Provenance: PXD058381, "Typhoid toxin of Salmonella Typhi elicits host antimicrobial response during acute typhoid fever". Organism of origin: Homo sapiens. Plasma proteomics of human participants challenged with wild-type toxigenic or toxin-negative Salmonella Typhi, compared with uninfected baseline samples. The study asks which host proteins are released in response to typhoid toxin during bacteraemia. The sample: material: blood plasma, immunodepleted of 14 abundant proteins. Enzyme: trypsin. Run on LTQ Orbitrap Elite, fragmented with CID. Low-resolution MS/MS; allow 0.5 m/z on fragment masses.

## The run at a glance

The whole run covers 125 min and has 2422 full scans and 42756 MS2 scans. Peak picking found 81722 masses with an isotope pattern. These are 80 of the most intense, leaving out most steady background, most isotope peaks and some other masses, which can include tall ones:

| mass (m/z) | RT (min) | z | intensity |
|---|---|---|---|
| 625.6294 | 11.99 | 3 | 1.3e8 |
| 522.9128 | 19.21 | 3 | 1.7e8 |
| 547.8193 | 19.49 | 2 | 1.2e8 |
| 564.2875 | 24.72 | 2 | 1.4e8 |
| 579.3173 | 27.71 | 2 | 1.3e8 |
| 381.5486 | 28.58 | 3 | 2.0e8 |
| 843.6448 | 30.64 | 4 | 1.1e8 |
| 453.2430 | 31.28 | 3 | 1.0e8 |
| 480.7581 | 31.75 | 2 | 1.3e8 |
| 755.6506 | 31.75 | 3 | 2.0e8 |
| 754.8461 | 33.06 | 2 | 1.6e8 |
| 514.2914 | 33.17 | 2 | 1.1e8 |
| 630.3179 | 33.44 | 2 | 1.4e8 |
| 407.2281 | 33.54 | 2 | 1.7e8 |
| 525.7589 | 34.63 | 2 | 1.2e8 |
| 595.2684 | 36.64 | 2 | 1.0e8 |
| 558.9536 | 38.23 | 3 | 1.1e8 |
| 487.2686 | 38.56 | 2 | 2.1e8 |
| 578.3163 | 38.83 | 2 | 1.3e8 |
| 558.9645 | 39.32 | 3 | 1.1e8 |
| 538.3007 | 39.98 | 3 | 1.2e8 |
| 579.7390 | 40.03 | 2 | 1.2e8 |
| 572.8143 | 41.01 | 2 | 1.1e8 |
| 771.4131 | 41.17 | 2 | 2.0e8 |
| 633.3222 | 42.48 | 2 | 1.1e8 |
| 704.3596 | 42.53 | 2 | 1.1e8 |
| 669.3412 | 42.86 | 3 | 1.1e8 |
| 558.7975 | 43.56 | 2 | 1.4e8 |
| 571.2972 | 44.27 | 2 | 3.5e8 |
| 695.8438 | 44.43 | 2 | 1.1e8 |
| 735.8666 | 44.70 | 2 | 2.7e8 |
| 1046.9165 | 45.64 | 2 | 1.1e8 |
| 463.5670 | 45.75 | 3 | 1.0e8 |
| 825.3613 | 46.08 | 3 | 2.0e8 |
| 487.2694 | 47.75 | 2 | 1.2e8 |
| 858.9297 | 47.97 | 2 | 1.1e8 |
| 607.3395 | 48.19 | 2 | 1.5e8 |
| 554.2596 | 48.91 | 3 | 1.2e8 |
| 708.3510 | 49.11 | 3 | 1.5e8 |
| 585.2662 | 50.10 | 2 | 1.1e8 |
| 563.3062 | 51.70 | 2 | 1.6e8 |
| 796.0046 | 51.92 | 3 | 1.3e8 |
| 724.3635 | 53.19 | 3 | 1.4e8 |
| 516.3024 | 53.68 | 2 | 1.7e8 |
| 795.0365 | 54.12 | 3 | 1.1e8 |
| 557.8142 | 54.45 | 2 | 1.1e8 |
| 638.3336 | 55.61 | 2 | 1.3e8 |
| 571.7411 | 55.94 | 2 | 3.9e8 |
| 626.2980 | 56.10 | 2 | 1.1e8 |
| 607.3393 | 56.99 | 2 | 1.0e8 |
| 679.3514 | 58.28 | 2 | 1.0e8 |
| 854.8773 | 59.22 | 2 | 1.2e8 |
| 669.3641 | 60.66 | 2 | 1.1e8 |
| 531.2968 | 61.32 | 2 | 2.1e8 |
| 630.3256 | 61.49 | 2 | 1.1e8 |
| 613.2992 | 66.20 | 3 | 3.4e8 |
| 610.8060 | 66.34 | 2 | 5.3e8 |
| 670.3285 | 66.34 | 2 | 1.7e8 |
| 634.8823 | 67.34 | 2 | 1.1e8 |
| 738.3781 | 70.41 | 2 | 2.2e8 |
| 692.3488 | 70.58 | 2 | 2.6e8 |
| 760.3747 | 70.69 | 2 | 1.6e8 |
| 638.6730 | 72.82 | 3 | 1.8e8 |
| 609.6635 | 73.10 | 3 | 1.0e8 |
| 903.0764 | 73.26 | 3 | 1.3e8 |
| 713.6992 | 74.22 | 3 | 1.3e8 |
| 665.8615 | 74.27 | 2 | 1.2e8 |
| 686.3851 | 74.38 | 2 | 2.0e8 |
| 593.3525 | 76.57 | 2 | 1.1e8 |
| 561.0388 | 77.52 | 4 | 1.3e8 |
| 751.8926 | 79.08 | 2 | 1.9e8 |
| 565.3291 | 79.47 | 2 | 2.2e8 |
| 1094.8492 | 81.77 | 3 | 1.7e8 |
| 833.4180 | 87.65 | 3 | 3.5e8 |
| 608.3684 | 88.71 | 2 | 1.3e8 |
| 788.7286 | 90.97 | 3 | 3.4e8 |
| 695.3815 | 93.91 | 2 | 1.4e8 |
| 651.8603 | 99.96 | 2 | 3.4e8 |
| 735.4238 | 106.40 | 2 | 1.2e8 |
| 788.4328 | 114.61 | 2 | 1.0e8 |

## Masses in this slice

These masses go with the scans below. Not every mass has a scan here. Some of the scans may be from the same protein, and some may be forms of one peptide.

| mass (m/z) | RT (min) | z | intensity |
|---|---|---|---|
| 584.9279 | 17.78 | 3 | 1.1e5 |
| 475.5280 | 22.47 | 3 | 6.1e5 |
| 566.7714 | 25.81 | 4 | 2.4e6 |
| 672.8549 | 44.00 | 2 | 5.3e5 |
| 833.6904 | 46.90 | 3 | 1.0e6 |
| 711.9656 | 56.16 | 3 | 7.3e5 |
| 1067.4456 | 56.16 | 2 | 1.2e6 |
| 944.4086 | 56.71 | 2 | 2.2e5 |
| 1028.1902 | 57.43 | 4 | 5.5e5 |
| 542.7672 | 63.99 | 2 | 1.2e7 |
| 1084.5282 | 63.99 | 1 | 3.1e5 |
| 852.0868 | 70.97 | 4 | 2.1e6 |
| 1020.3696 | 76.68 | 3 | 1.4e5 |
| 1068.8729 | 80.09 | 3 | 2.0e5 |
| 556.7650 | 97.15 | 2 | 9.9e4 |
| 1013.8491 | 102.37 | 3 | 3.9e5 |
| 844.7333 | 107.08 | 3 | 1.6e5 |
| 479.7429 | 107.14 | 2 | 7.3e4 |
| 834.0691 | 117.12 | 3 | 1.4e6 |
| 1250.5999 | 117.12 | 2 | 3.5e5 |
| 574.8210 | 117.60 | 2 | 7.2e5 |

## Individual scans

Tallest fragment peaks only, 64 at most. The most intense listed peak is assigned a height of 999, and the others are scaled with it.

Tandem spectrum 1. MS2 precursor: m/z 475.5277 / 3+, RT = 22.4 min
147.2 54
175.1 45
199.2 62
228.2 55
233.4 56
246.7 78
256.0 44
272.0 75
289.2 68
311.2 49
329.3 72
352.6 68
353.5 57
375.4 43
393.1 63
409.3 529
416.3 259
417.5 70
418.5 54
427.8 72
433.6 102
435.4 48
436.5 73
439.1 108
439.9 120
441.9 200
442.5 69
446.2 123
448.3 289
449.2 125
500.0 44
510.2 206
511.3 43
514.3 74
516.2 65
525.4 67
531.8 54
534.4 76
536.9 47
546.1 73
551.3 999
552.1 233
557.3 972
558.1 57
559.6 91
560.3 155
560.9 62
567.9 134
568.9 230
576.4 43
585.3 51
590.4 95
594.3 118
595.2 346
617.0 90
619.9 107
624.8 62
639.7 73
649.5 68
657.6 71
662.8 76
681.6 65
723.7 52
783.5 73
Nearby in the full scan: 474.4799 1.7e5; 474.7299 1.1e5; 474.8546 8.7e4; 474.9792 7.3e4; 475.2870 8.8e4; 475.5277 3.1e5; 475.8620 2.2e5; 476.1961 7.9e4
Leading candidate: C[+57.0215]QSW[+31.9898]SSM[+15.9949]TPHR, fairly high, 90%
Peak assignments: y1 +R (175.1), y3 +PH (409.3), y4 +T (510.2), y5^2 +M[+15.9949] (329.3), y7^2 +SS (416.3), y8^2 +W[+31.9898] (525.4), y9^2 +S (568.9), b2 +C[+57.0215]Q (289.2), b4 +SW[+31.9898] (594.3), b9^2 (557.3), b10-H2O^2 (617.0), y4 iso1 (511.3)

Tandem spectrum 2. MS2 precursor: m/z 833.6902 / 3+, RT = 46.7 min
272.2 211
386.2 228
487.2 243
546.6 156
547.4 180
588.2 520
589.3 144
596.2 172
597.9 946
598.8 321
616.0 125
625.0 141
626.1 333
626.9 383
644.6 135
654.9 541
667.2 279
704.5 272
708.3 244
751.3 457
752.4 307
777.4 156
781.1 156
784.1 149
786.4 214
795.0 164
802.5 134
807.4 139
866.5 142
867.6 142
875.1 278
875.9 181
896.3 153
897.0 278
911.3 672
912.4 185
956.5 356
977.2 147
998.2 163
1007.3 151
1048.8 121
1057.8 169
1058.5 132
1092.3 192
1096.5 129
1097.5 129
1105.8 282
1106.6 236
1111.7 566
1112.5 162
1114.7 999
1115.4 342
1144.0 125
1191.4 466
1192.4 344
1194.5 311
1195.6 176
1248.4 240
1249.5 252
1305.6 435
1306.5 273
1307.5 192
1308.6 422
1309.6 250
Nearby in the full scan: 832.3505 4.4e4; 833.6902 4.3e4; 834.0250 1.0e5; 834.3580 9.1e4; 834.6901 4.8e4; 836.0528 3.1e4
Leading candidate: NYC[+57.0215]RNPDGDVGGPWC[+57.0215]YTTNPR, high, 99%
Peak assignments: y2 +PR (272.2), y3 +N (386.2), y4 +T (487.2), y5 +T (588.2), y6 +Y (751.3), y7 +C[+57.0215] (911.3), y9 +PW (1194.5), y9^2 (597.9), y10^2 +G (626.1), y11 +G (1308.6), y11^2 (654.9), y12^2 +V (704.5), y16^2 (896.3), y19^2 +C[+57.0215]RN (1111.7), b5 (708.3), b8 +PDG (977.2), b9 +D (1092.3), b9^2 (546.6), b10 +V (1191.4), b10^2 (596.2), b11 +G (1248.4), b11^2 (625.0), b12 +G (1305.6), b14^2 +PW (795.0), b15^2 +C[+57.0215] (875.1), b16^2 +Y (956.5), b19^2 +TTN (1114.7), y5 iso1 (589.3), y7 iso1 (912.4), b10 iso1 (1192.4), y9 iso1 (1195.6), b12 iso1 (1306.5), y11 iso1 (1309.6)

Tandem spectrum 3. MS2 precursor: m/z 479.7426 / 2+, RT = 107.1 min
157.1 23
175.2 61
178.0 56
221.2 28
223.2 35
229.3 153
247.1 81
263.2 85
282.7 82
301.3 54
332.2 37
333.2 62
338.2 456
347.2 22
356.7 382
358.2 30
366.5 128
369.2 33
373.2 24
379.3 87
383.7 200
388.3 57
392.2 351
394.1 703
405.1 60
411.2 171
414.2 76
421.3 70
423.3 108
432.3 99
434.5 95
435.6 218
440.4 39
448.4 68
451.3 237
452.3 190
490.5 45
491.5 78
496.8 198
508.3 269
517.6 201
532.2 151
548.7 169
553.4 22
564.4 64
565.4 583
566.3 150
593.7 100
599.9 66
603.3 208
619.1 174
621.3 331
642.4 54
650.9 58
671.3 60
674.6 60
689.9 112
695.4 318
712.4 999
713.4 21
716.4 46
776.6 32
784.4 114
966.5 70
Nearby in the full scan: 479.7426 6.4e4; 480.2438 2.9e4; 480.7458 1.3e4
Leading candidate: [+27.9949]-FAFNLYR, fairly high, 90%
Peak assignments: y1 +R (175.2), y2 +Y (338.2), y3 +L (451.3), y4 +N (565.4), y5 +F (712.4), y5^2 (356.7), y6^2 +A (392.2), b2 +[+27.9949]-FA (247.1), b3 +F (394.1), b4 +N (508.3), b5 +L (621.3), b6 +Y (784.4), y1-H2O (157.1), y5-NH3 (695.4), b5-H2O (603.3), y4 iso1 (566.3), y5 iso1 (713.4)

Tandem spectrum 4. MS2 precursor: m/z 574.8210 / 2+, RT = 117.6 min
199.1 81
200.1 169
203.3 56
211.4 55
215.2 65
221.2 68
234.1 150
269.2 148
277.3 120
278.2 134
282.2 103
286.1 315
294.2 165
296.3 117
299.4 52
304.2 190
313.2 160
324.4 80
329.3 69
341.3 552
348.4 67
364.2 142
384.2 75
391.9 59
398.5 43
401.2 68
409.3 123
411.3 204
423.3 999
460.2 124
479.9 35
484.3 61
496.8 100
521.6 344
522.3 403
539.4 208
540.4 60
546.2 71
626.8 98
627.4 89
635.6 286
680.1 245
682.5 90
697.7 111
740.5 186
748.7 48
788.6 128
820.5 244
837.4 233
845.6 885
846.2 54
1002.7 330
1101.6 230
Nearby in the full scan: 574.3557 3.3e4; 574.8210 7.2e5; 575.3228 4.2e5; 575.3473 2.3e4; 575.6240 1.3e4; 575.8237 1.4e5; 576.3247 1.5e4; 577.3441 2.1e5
Leading candidate: [+27.9949]-QFPILLDFK, fairly high, 90%
Peak assignments: y2 +FK (294.2), y3 +D (409.3), y4 +L (522.3), y5 +L (635.6), y6 +I (748.7), y7 +P (845.6), y7^2 (423.3), y8^2 +F (496.8), b2 +[+27.9949]-QF (304.2), b3 +P (401.2), b5 +IL (627.4), b6 +L (740.5), b8 +DF (1002.7), y2-NH3 (277.3), b2-H2O (286.1), b3-NH3 (384.2), b7-H2O (837.4)

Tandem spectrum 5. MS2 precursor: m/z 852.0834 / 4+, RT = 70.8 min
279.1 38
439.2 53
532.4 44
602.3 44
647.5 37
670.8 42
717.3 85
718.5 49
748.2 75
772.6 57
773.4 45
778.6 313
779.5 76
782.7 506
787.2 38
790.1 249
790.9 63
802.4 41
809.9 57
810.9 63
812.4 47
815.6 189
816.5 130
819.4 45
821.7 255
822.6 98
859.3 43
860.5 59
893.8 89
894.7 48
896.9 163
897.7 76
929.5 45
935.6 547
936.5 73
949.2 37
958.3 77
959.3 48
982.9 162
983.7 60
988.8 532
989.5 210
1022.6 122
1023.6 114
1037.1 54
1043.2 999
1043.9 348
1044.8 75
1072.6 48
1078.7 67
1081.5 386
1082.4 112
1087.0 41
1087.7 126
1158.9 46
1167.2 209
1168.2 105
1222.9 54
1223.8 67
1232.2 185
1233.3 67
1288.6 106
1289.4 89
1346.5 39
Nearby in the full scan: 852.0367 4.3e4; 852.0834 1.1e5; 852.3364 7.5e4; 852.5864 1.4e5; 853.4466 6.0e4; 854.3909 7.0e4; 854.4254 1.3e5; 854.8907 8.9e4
Leading candidate: YDYC[+57.0215]DILEC[+57.0215]EEEC[+57.0215]MHC[+57.0215]SGEN[+0.9840]YDGKISK, medium, 75% / YDYC[+57.0215]DILEC[+57.0215]EEEC[+57.0215]MHC[+57.0215]SGENYDGKISK selected as M+1, very low, 15%
Peak assignments (best match): y5 (532.4), y6 +D (647.5), y15^2 (893.8), y16^2 +E (958.3), y18^2 +EE (1087.7), y19^3 +C[+57.0215] (778.6), y20^3 +E (821.7), y21^2 +L (1288.6), y23^3 +DI (935.6), y24^3 +C[+57.0215] (988.8), y25^3 +Y (1043.2), y26^3 +D (1081.5), b2 +YD (279.1), b4 +YC[+57.0215] (602.3), b5 +D (717.3), b8 +ILE (1072.6), y24-H2O^3 (982.9), b6-H2O (812.4), y19^2 or b18-H2O^2 (1167.2), y20^2 or b19-H2O^2 (1232.2)

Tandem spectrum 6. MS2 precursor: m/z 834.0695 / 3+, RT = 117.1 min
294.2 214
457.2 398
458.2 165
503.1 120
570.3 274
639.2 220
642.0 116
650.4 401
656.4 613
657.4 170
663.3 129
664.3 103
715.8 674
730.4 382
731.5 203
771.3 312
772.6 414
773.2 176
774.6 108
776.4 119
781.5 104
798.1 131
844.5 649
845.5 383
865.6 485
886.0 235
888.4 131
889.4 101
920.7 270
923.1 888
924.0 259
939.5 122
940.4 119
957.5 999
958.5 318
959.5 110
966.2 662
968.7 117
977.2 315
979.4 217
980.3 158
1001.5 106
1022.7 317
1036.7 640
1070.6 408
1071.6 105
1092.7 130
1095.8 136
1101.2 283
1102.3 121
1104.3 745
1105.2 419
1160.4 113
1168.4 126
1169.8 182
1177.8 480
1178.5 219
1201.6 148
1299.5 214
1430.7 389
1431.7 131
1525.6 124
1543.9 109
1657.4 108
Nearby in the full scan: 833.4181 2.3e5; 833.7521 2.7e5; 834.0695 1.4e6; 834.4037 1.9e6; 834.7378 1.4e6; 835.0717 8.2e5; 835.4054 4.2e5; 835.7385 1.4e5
Leading candidate: DALENIDPATQMMILNC[+57.0215]IYFK, high, 99%
Peak assignments: y2 +FK (294.2), y3 +Y (457.2), y4 +I (570.3), y5 +C[+57.0215] (730.4), y6 +N (844.5), y7 +L (957.5), y8 +I (1070.6), y9 +M (1201.6), y12^2 +TQM (781.5), y14^2 +PA (865.6), y15^2 +D (923.1), y16^2 +I (979.4), y17^2 +N (1036.7), y18^2 +E (1101.2), b6 (656.4), b7 +D (771.3), b9 +PA (939.5), b12 +TQM (1299.5), b12^2 (650.4), b13 +M (1430.7), b13^2 (715.8), b14^2 +I (772.6), b16^2 +LN (886.0), b17^2 +C[+57.0215] (966.2), b18^2 +I (1022.7), b19^2 +Y (1104.3), b20^2 +F (1177.8), b6-NH3 (639.2), b11 or b20-H2O^2 (1168.4), b14 or y12-H2O (1543.9), y3 iso1 (458.2), b6 iso1 (657.4), y5 iso1 (731.5), y6 iso1 (845.5), y7 iso1 (958.5), y8 iso1 (1071.6), b13 iso1 (1431.7)

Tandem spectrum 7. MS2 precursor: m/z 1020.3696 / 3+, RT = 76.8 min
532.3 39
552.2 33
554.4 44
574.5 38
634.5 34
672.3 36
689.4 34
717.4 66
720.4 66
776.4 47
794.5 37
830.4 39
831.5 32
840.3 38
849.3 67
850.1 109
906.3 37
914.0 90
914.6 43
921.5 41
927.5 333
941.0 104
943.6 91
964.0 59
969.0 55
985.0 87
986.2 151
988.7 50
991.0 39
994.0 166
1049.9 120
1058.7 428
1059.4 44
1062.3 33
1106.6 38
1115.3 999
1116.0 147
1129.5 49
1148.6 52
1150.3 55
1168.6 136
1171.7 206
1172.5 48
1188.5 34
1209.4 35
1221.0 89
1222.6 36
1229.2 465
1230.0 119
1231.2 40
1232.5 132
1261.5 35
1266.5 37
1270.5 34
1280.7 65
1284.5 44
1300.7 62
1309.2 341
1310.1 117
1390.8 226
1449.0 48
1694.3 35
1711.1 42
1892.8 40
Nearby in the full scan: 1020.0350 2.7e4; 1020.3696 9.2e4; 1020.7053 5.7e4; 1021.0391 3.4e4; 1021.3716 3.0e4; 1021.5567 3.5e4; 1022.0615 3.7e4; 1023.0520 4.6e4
Leading candidate: YDYC[+57.0215]DILEC[+57.0215]EEEC[+57.0215]MHC[+57.0215]SGEN[-17.0265]YDGK, medium, 65%
Peak assignments: y14^2 (850.1), y15^2 +E (914.6), y17^2 +EC[+57.0215] (1058.7), y18^2 +L (1115.3), y20^2 +DI (1229.2), y21^2 +C[+57.0215] (1309.2), y22^2 +Y (1390.8), b5 (717.4), b6 +I (830.4), b7 +L (943.6), b9 +EC[+57.0215] (1232.5), y17-H2O^2 (1049.9), y18-H2O^2 (1106.6), y21-H2O^2 (1300.7), b14-H2O (1892.8)

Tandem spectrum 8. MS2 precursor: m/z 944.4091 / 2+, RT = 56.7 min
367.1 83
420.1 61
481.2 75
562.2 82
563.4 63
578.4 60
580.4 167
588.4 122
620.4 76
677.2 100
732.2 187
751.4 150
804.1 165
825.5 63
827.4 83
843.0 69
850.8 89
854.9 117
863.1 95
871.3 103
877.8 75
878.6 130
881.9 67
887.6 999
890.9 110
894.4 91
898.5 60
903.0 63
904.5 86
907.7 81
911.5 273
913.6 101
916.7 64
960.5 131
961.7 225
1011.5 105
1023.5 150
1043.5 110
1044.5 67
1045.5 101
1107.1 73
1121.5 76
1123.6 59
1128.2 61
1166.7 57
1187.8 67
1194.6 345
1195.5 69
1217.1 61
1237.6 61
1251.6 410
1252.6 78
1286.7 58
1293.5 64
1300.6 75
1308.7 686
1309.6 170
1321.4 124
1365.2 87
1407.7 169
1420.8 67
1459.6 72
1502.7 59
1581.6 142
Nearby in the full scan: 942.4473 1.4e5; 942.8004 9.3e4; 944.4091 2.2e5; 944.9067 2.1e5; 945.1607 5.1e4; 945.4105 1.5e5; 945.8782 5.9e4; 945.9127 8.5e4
Compared with scan 2, this peptide measures about 611.25 Da lighter. The peaks in common include scan 2's y5, y6, y7, y9 and y11. Shifted by that mass: that scan's b9 to 481.2 (b5 here), b10 to 580.4 (b6 here).
Leading candidate: NPDGD[-18.0106]VGGPWC[+57.0215]YTTNPR, low, 55% / NPD[-18.0106]GDVGGPWC[+57.0215]YTTNPR, very low, 30%
Peak assignments (best match): y5 (588.4), y6 +Y (751.4), y7 +C[+57.0215] (911.5), y9 +PW (1194.6), y10 +G (1251.6), y11 +G (1308.7), y12 +V (1407.7), y16^2 (887.6), b5 (481.2), b6 +V (580.4), b12 (1300.6), b14 +TT (1502.7), y7-NH3 (894.4), y16-H2O^2 (878.6), b4-NH3 (367.1), b6-H2O (562.2), b7-NH3 (620.4), b8-NH3 (677.2), b10-NH3 (960.5), y9 iso1 (1195.5), y10 iso1 (1252.6), y11 iso1 (1309.6)

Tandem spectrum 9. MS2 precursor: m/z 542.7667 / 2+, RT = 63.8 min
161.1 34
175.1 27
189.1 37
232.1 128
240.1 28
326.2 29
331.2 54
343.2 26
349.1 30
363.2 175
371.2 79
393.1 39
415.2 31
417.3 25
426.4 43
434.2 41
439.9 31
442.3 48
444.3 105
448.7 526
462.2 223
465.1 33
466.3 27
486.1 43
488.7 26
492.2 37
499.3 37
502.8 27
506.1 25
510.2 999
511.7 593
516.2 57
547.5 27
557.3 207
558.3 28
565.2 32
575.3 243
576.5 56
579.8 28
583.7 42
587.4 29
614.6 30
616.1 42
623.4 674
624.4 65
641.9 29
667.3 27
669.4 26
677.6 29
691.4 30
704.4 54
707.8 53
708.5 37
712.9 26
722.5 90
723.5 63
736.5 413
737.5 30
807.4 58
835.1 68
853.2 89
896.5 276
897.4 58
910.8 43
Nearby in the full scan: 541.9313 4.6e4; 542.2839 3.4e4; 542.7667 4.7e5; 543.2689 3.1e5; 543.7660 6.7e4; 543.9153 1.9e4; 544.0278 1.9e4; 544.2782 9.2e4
Leading candidate: TSC[+57.0215]LLFMGR, high, 99%
Peak assignments: y1 +R (175.1), y2 +G (232.1), y3 +M (363.2), y4 +F (510.2), y5 +L (623.4), y6 +L (736.5), y7 +C[+57.0215] (896.5), y7^2 (448.7), b2 +TS (189.1), b3 +C[+57.0215] (349.1), b4 +L (462.2), b5 +L (575.3), b6 +F (722.5), b7 +M (853.2), b3-H2O (331.2), b4-H2O (444.3), b5-H2O (557.3), b6-H2O (704.4), a2 (161.1), b5-H2O iso1 (558.3), y5 iso1 (624.4), y6 iso1 (737.5), y7 iso1 (897.4)

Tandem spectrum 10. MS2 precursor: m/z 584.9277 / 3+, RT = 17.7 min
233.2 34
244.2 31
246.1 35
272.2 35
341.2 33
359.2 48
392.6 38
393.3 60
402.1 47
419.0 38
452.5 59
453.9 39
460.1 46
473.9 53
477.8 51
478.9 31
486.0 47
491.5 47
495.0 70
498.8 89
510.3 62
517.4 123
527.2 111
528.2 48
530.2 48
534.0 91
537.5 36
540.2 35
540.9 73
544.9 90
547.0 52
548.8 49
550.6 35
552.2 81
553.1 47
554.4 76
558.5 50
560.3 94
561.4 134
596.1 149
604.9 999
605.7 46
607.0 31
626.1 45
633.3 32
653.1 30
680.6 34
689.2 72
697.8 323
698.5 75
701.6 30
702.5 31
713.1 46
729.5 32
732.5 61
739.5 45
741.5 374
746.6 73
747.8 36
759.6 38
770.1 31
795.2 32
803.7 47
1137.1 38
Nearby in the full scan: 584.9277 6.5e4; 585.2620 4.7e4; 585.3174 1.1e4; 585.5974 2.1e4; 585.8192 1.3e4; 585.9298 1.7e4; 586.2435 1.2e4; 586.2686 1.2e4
Leading candidate: C[+39.9949]QSWSSMTPHRHQK, medium, 75%
Peak assignments: y9^2 (561.4), y10^2 +S (604.9), y11^2 +W (697.8), y12^2 +S (741.5), b2 +C[+39.9949]Q (272.2), b3 +S (359.2), b4 +W (544.9), y9-H2O^2 (552.2), y10-H2O^2 (596.1), b3-H2O (341.2), b4-H2O (527.2), a2 (244.2)

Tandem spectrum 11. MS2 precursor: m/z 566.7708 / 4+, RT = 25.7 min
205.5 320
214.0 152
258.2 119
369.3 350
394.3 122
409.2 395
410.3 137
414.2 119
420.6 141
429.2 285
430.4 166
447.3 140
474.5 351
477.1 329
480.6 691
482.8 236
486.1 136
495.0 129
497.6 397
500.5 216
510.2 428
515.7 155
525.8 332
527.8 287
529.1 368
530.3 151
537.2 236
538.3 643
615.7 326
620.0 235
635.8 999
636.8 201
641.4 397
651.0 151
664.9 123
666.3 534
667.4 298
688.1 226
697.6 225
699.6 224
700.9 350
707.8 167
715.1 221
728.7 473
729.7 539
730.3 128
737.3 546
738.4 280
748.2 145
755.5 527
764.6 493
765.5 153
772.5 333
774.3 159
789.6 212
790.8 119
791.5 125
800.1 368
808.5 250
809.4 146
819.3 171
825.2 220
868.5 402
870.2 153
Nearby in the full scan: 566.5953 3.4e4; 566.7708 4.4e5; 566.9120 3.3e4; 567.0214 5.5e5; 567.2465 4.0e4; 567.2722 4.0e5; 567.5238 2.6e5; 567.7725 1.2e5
Leading candidate: RATTVTGTPC[+57.0215]QD[-18.0106]WAAQEPHR, very low, 25% / RATTVTGT[-18.0106]PC[+57.0215]QDWAAQEPHR, very low, 25% / RATTVT[-18.0106]GTPC[+57.0215]QDWAAQEPHR, very low, 25%
Peak assignments (best match): y3 +PHR (409.2), y4 +E (538.3), y5 +Q (666.3), y6 +A (737.3), y6^2 (369.3), y7 +A (808.5), y13^2 (789.6), y15^2 +TG (868.5), b5 (529.1), b12^2 (635.8), b13^2 +W (728.7), b14^2 +A (764.6), b15^2 +A (800.1), y3 iso1 (410.3), y5 iso1 (667.4), y6 iso1 (738.4), y7 iso1 (809.4)

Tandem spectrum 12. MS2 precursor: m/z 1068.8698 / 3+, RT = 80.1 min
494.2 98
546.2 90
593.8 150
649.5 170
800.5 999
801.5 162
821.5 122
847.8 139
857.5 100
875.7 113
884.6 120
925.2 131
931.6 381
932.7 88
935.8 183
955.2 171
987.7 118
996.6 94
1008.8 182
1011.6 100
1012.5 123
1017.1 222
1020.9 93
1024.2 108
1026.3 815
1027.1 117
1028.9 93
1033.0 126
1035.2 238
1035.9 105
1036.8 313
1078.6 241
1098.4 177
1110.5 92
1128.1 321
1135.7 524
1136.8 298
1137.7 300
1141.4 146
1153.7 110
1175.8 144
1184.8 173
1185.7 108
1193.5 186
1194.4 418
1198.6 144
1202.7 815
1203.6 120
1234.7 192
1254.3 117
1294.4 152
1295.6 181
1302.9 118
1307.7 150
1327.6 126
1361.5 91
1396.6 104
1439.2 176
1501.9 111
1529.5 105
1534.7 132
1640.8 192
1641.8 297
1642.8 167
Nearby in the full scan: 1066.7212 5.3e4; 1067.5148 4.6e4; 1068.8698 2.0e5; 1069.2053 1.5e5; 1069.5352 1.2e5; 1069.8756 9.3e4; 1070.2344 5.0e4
Leading candidate: HQGTITVN[+0.9840]EEGTQATTVTTVGFMPLSTQVR, low, 50% / HQ[+0.9840]GTITVNEEGTQATTVTTVGFMPLSTQVR, very low, 20% / HQGTITVNEEGTQATTVTTVGFMPLSTQVR selected as M+1, very low, 10%
Peak assignments (best match): y7 (800.5), y8 +M (931.6), y9 +F (1078.6), y10 +G (1135.7), y11 +V (1234.7), b10 (1110.5), b13 +GTQ (1396.6), b18^2 (935.8), b20^2 +TV (1035.9), b22^2 +GF (1137.7), b23-H2O^2 (1194.4), y7 iso1 (801.5), y8 iso1 (932.7), y10 iso1 (1136.8)

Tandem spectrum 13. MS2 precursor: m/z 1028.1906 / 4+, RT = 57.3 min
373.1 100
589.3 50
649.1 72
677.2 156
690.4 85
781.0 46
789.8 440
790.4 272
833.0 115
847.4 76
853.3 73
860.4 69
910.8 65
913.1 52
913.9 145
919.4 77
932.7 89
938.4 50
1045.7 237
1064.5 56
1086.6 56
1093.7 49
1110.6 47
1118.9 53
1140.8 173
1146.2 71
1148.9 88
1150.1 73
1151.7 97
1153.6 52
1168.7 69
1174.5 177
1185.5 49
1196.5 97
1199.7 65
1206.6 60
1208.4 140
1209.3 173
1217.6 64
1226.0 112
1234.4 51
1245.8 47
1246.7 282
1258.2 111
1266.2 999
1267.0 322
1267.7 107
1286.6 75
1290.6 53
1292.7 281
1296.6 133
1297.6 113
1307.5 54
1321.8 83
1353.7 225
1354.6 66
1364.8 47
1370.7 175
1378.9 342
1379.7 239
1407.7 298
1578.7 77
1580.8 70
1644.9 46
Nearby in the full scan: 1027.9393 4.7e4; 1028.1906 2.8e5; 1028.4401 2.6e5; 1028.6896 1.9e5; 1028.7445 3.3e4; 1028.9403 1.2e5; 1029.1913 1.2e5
Leading candidate: FSPATHPSEGLEENYC[+57.0215]RNPDNDPQGPWC[+57.0215]YTTDPEK selected as M+1, low, 55% / FSPATHPSEGLEENYC[+57.0215]RN[+0.9840]PDNDPQGPWC[+57.0215]YTTDPEK, very low, 15% / FSPATHPSEGLEENYC[+57.0215]RNPDN[+0.9840]DPQGPWC[+57.0215]YTTDPEK, very low, 10%
Peak assignments (best match): y3 +PEK (373.1), y5 +TD (589.3), y6 +T (690.4), y7 +Y (853.3), y10 +PWC[+57.0215] (1296.6), y11 +G (1353.7), y11^2 (677.2), y13 +PQ (1578.7), y13^2 (789.8), y14^2 +D (847.4), b18^2 (1045.7), b20^2 +PD (1151.7), b22^2 +ND (1266.2), b24^2 +PQ (1378.9), b29^3 (1140.8), b30^3 +T (1174.5), b34^3 (1321.8), y10 iso1 (1297.6), y11 iso1 (1354.6)

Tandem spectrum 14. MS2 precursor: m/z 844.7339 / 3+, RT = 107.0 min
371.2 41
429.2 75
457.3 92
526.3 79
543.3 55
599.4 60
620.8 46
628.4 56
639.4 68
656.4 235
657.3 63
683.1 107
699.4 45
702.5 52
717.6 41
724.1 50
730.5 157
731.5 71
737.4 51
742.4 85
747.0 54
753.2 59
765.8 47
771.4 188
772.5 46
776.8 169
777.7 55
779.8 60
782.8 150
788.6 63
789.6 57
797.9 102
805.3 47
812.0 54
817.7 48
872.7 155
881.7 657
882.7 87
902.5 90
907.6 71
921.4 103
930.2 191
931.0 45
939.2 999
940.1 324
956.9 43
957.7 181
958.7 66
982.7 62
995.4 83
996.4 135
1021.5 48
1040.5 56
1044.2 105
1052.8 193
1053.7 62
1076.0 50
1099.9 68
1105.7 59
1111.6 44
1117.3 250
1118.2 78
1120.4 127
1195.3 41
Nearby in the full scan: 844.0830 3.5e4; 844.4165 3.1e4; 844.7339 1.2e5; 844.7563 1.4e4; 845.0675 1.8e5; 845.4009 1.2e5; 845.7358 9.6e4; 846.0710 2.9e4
Compared with scan 6, the neutral mass is about 31.99 Da heavier. Shared peaks include that scan's b6, b7, y3, y5 and y7. Shifted by that mass, divided by the ion's charge: that scan's b19^2 to 1120.4, y14^2 to 881.7, y15^2 to 939.2, y16^2 to 995.4, y17^2 to 1052.8.
Leading candidate: DALENIDPATQM[+15.9949]M[+15.9949]ILNC[+57.0215]IYFK, high, 99%
Peak assignments: y3 +YFK (457.3), y5 +C[+57.0215]I (730.5), y7 +LN (957.7), y10^2 +M[+15.9949]M[+15.9949]I (683.1), y11^2 +Q (747.0), y14^2 +PAT (881.7), y15^2 +D (939.2), y16^2 +I (995.4), y17^2 +N (1052.8), y18^2 +E (1117.3), b4 (429.2), b5 +N (543.3), b6 +I (656.4), b7 +D (771.4), b10 +PAT (1040.5), b19^2 (1120.4), y15-H2O^2 (930.2), b5-NH3 (526.3), b6-NH3 (639.4), a6 (628.4), b6 iso1 (657.3), y5 iso1 (731.5), b7 iso1 (772.5), y7 iso1 (958.7)

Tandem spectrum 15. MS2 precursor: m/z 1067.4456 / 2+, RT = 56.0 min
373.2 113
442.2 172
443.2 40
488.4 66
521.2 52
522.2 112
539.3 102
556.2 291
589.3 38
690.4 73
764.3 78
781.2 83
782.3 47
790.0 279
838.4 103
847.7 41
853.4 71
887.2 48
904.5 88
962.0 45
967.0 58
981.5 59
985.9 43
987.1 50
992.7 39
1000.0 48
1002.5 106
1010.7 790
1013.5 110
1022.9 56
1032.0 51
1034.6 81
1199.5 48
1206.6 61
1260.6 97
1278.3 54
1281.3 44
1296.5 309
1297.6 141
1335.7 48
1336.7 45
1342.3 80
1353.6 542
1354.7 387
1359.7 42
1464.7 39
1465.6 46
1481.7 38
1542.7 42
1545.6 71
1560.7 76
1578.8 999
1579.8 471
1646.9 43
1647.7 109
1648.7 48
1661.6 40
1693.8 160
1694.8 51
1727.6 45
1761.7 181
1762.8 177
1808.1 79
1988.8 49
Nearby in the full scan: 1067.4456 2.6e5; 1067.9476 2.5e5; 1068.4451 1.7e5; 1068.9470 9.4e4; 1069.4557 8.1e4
Leading candidate: NPDNDPQGPWC[+57.0215]YTTDPEK, high, 99%
Peak assignments: y3 +PEK (373.2), y4 +D (488.4), y5 +T (589.3), y6 +T (690.4), y7 +Y (853.4), y8 +C[+57.0215] (1013.5), y9 +W (1199.5), y10 +P (1296.5), y11 +G (1353.6), y12 +Q (1481.7), y13 +P (1578.8), y13^2 (790.0), y14 +D (1693.8), y15^2 +N (904.5), y16^2 +D (962.0), y17^2 +P (1010.7), b5 (556.2), b7 +PQ (781.2), b8 +G (838.4), b13 (1545.6), b15 +TD (1761.7), y11-H2O (1335.7), y12-NH3 (1464.7), y13-H2O (1560.7), b5-NH3 (539.3), b7-NH3 (764.3), b7 iso1 (782.3), y10 iso1 (1297.6), y11 iso1 (1354.7), y13 iso1 (1579.8), y14 iso1 (1694.8), b15 iso1 (1762.8)

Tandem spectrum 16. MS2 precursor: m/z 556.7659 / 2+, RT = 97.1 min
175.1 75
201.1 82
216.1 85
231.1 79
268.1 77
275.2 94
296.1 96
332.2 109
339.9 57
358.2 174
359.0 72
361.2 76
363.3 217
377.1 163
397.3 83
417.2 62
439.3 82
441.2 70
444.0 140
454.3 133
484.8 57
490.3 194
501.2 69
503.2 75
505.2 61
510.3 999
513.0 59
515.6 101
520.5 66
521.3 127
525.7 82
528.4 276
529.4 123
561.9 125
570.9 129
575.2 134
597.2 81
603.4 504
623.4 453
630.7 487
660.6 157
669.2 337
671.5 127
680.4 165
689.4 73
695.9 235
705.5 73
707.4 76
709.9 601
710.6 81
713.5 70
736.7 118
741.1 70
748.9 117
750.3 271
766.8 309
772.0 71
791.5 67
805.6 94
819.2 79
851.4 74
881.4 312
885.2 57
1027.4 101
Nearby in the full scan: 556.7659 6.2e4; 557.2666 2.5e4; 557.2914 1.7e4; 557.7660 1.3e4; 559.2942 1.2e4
Compared with scan 9, this peptide measures about 28.00 Da heavier. The peaks in common include scan 9's y1, y3, y4 and y5. Moved by the same mass: that scan's b3 to 377.1, b4 to 490.3, b5 to 603.4, b6 to 750.3, b7 to 881.4.
Leading candidate: [+27.9949]-TSC[+57.0215]LLFMGR, fairly high, 90%
Peak assignments: y1 +R (175.1), y3 +MG (363.3), y4 +F (510.3), y5 +L (623.4), b3 +[+27.9949]-TSC[+57.0215] (377.1), b4 +L (490.3), b5 +L (603.4), b6 +F (750.3), b7 +M (881.4)

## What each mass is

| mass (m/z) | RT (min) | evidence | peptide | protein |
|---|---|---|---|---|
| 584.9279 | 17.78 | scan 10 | C[+39.9949]QSWSSMTPHRHQK (uncertain) | PLG, if the peptide is right |
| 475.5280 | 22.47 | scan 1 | C[+57.0215]QSW[+31.9898]SSM[+15.9949]TPHR | PLG (or a close relative) |
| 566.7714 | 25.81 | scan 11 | RATTVTGTPC[+57.0215]QD[-18.0106]WAAQEPHR (only a guess) | PLG, if the peptide is right |
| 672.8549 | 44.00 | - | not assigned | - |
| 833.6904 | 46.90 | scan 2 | NYC[+57.0215]RNPDGDVGGPWC[+57.0215]YTTNPR | PLG |
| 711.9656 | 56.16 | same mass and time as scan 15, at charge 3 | NPDNDPQGPWC[+57.0215]YTTDPEK | PLG |
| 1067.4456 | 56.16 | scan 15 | NPDNDPQGPWC[+57.0215]YTTDPEK | PLG |
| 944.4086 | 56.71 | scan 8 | NPDGD[-18.0106]VGGPWC[+57.0215]YTTNPR (site uncertain) | PLG |
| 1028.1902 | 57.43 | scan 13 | FSPATHPSEGLEENYC[+57.0215]RNPDNDPQGPWC[+57.0215]YTTDPEK selected as M+1 (uncertain) | PLG, if the peptide is right |
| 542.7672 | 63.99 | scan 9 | TSC[+57.0215]LLFMGR | SERPIND1 |
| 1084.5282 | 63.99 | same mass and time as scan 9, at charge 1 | TSC[+57.0215]LLFMGR | SERPIND1 |
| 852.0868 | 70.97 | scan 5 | YDYC[+57.0215]DILEC[+57.0215]EEEC[+57.0215]MHC[+57.0215]SGEN[+0.9840]YDGKISK (uncertain) | PLG |
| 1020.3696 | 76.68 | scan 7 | YDYC[+57.0215]DILEC[+57.0215]EEEC[+57.0215]MHC[+57.0215]SGEN[-17.0265]YDGK (uncertain) | PLG, if the peptide is right |
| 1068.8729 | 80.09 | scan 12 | HQGTITVN[+0.9840]EEGTQATTVTTVGFMPLSTQVR (uncertain) | SERPIND1, if the peptide is right |
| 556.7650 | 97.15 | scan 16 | [+27.9949]-TSC[+57.0215]LLFMGR | SERPIND1 |
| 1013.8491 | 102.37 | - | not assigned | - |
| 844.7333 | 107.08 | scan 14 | DALENIDPATQM[+15.9949]M[+15.9949]ILNC[+57.0215]IYFK | SERPIND1 |
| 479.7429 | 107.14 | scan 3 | [+27.9949]-FAFNLYR | SERPIND1 (or a close relative) |
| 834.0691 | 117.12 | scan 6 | DALENIDPATQMMILNC[+57.0215]IYFK | SERPIND1 |
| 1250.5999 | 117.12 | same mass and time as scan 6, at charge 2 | DALENIDPATQMMILNC[+57.0215]IYFK | SERPIND1 |
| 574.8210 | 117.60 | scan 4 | [+27.9949]-QFPILLDFK | SERPIND1 |

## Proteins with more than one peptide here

- Scans 1, 2, 5, 8 and 15: 5 peptides of Plasminogen (PLG, P00747). These scans cover residues 154-171, 173-199, 398-408 and 529-549 of its 810 residues. 1 of the peptides could also come from a close relative. Scans 7, 10, 11 and 13 may belong here too.
- Scans 3, 4, 6, 9, 14 and 16: 4 peptides of Heparin cofactor 2 (SERPIND1, P05546). These scans cover residues 133-139, 229-237, 276-296 and 484-492 of its 499 residues. 1 of the peptides could also come from a close relative. Scan 12 may belong here too.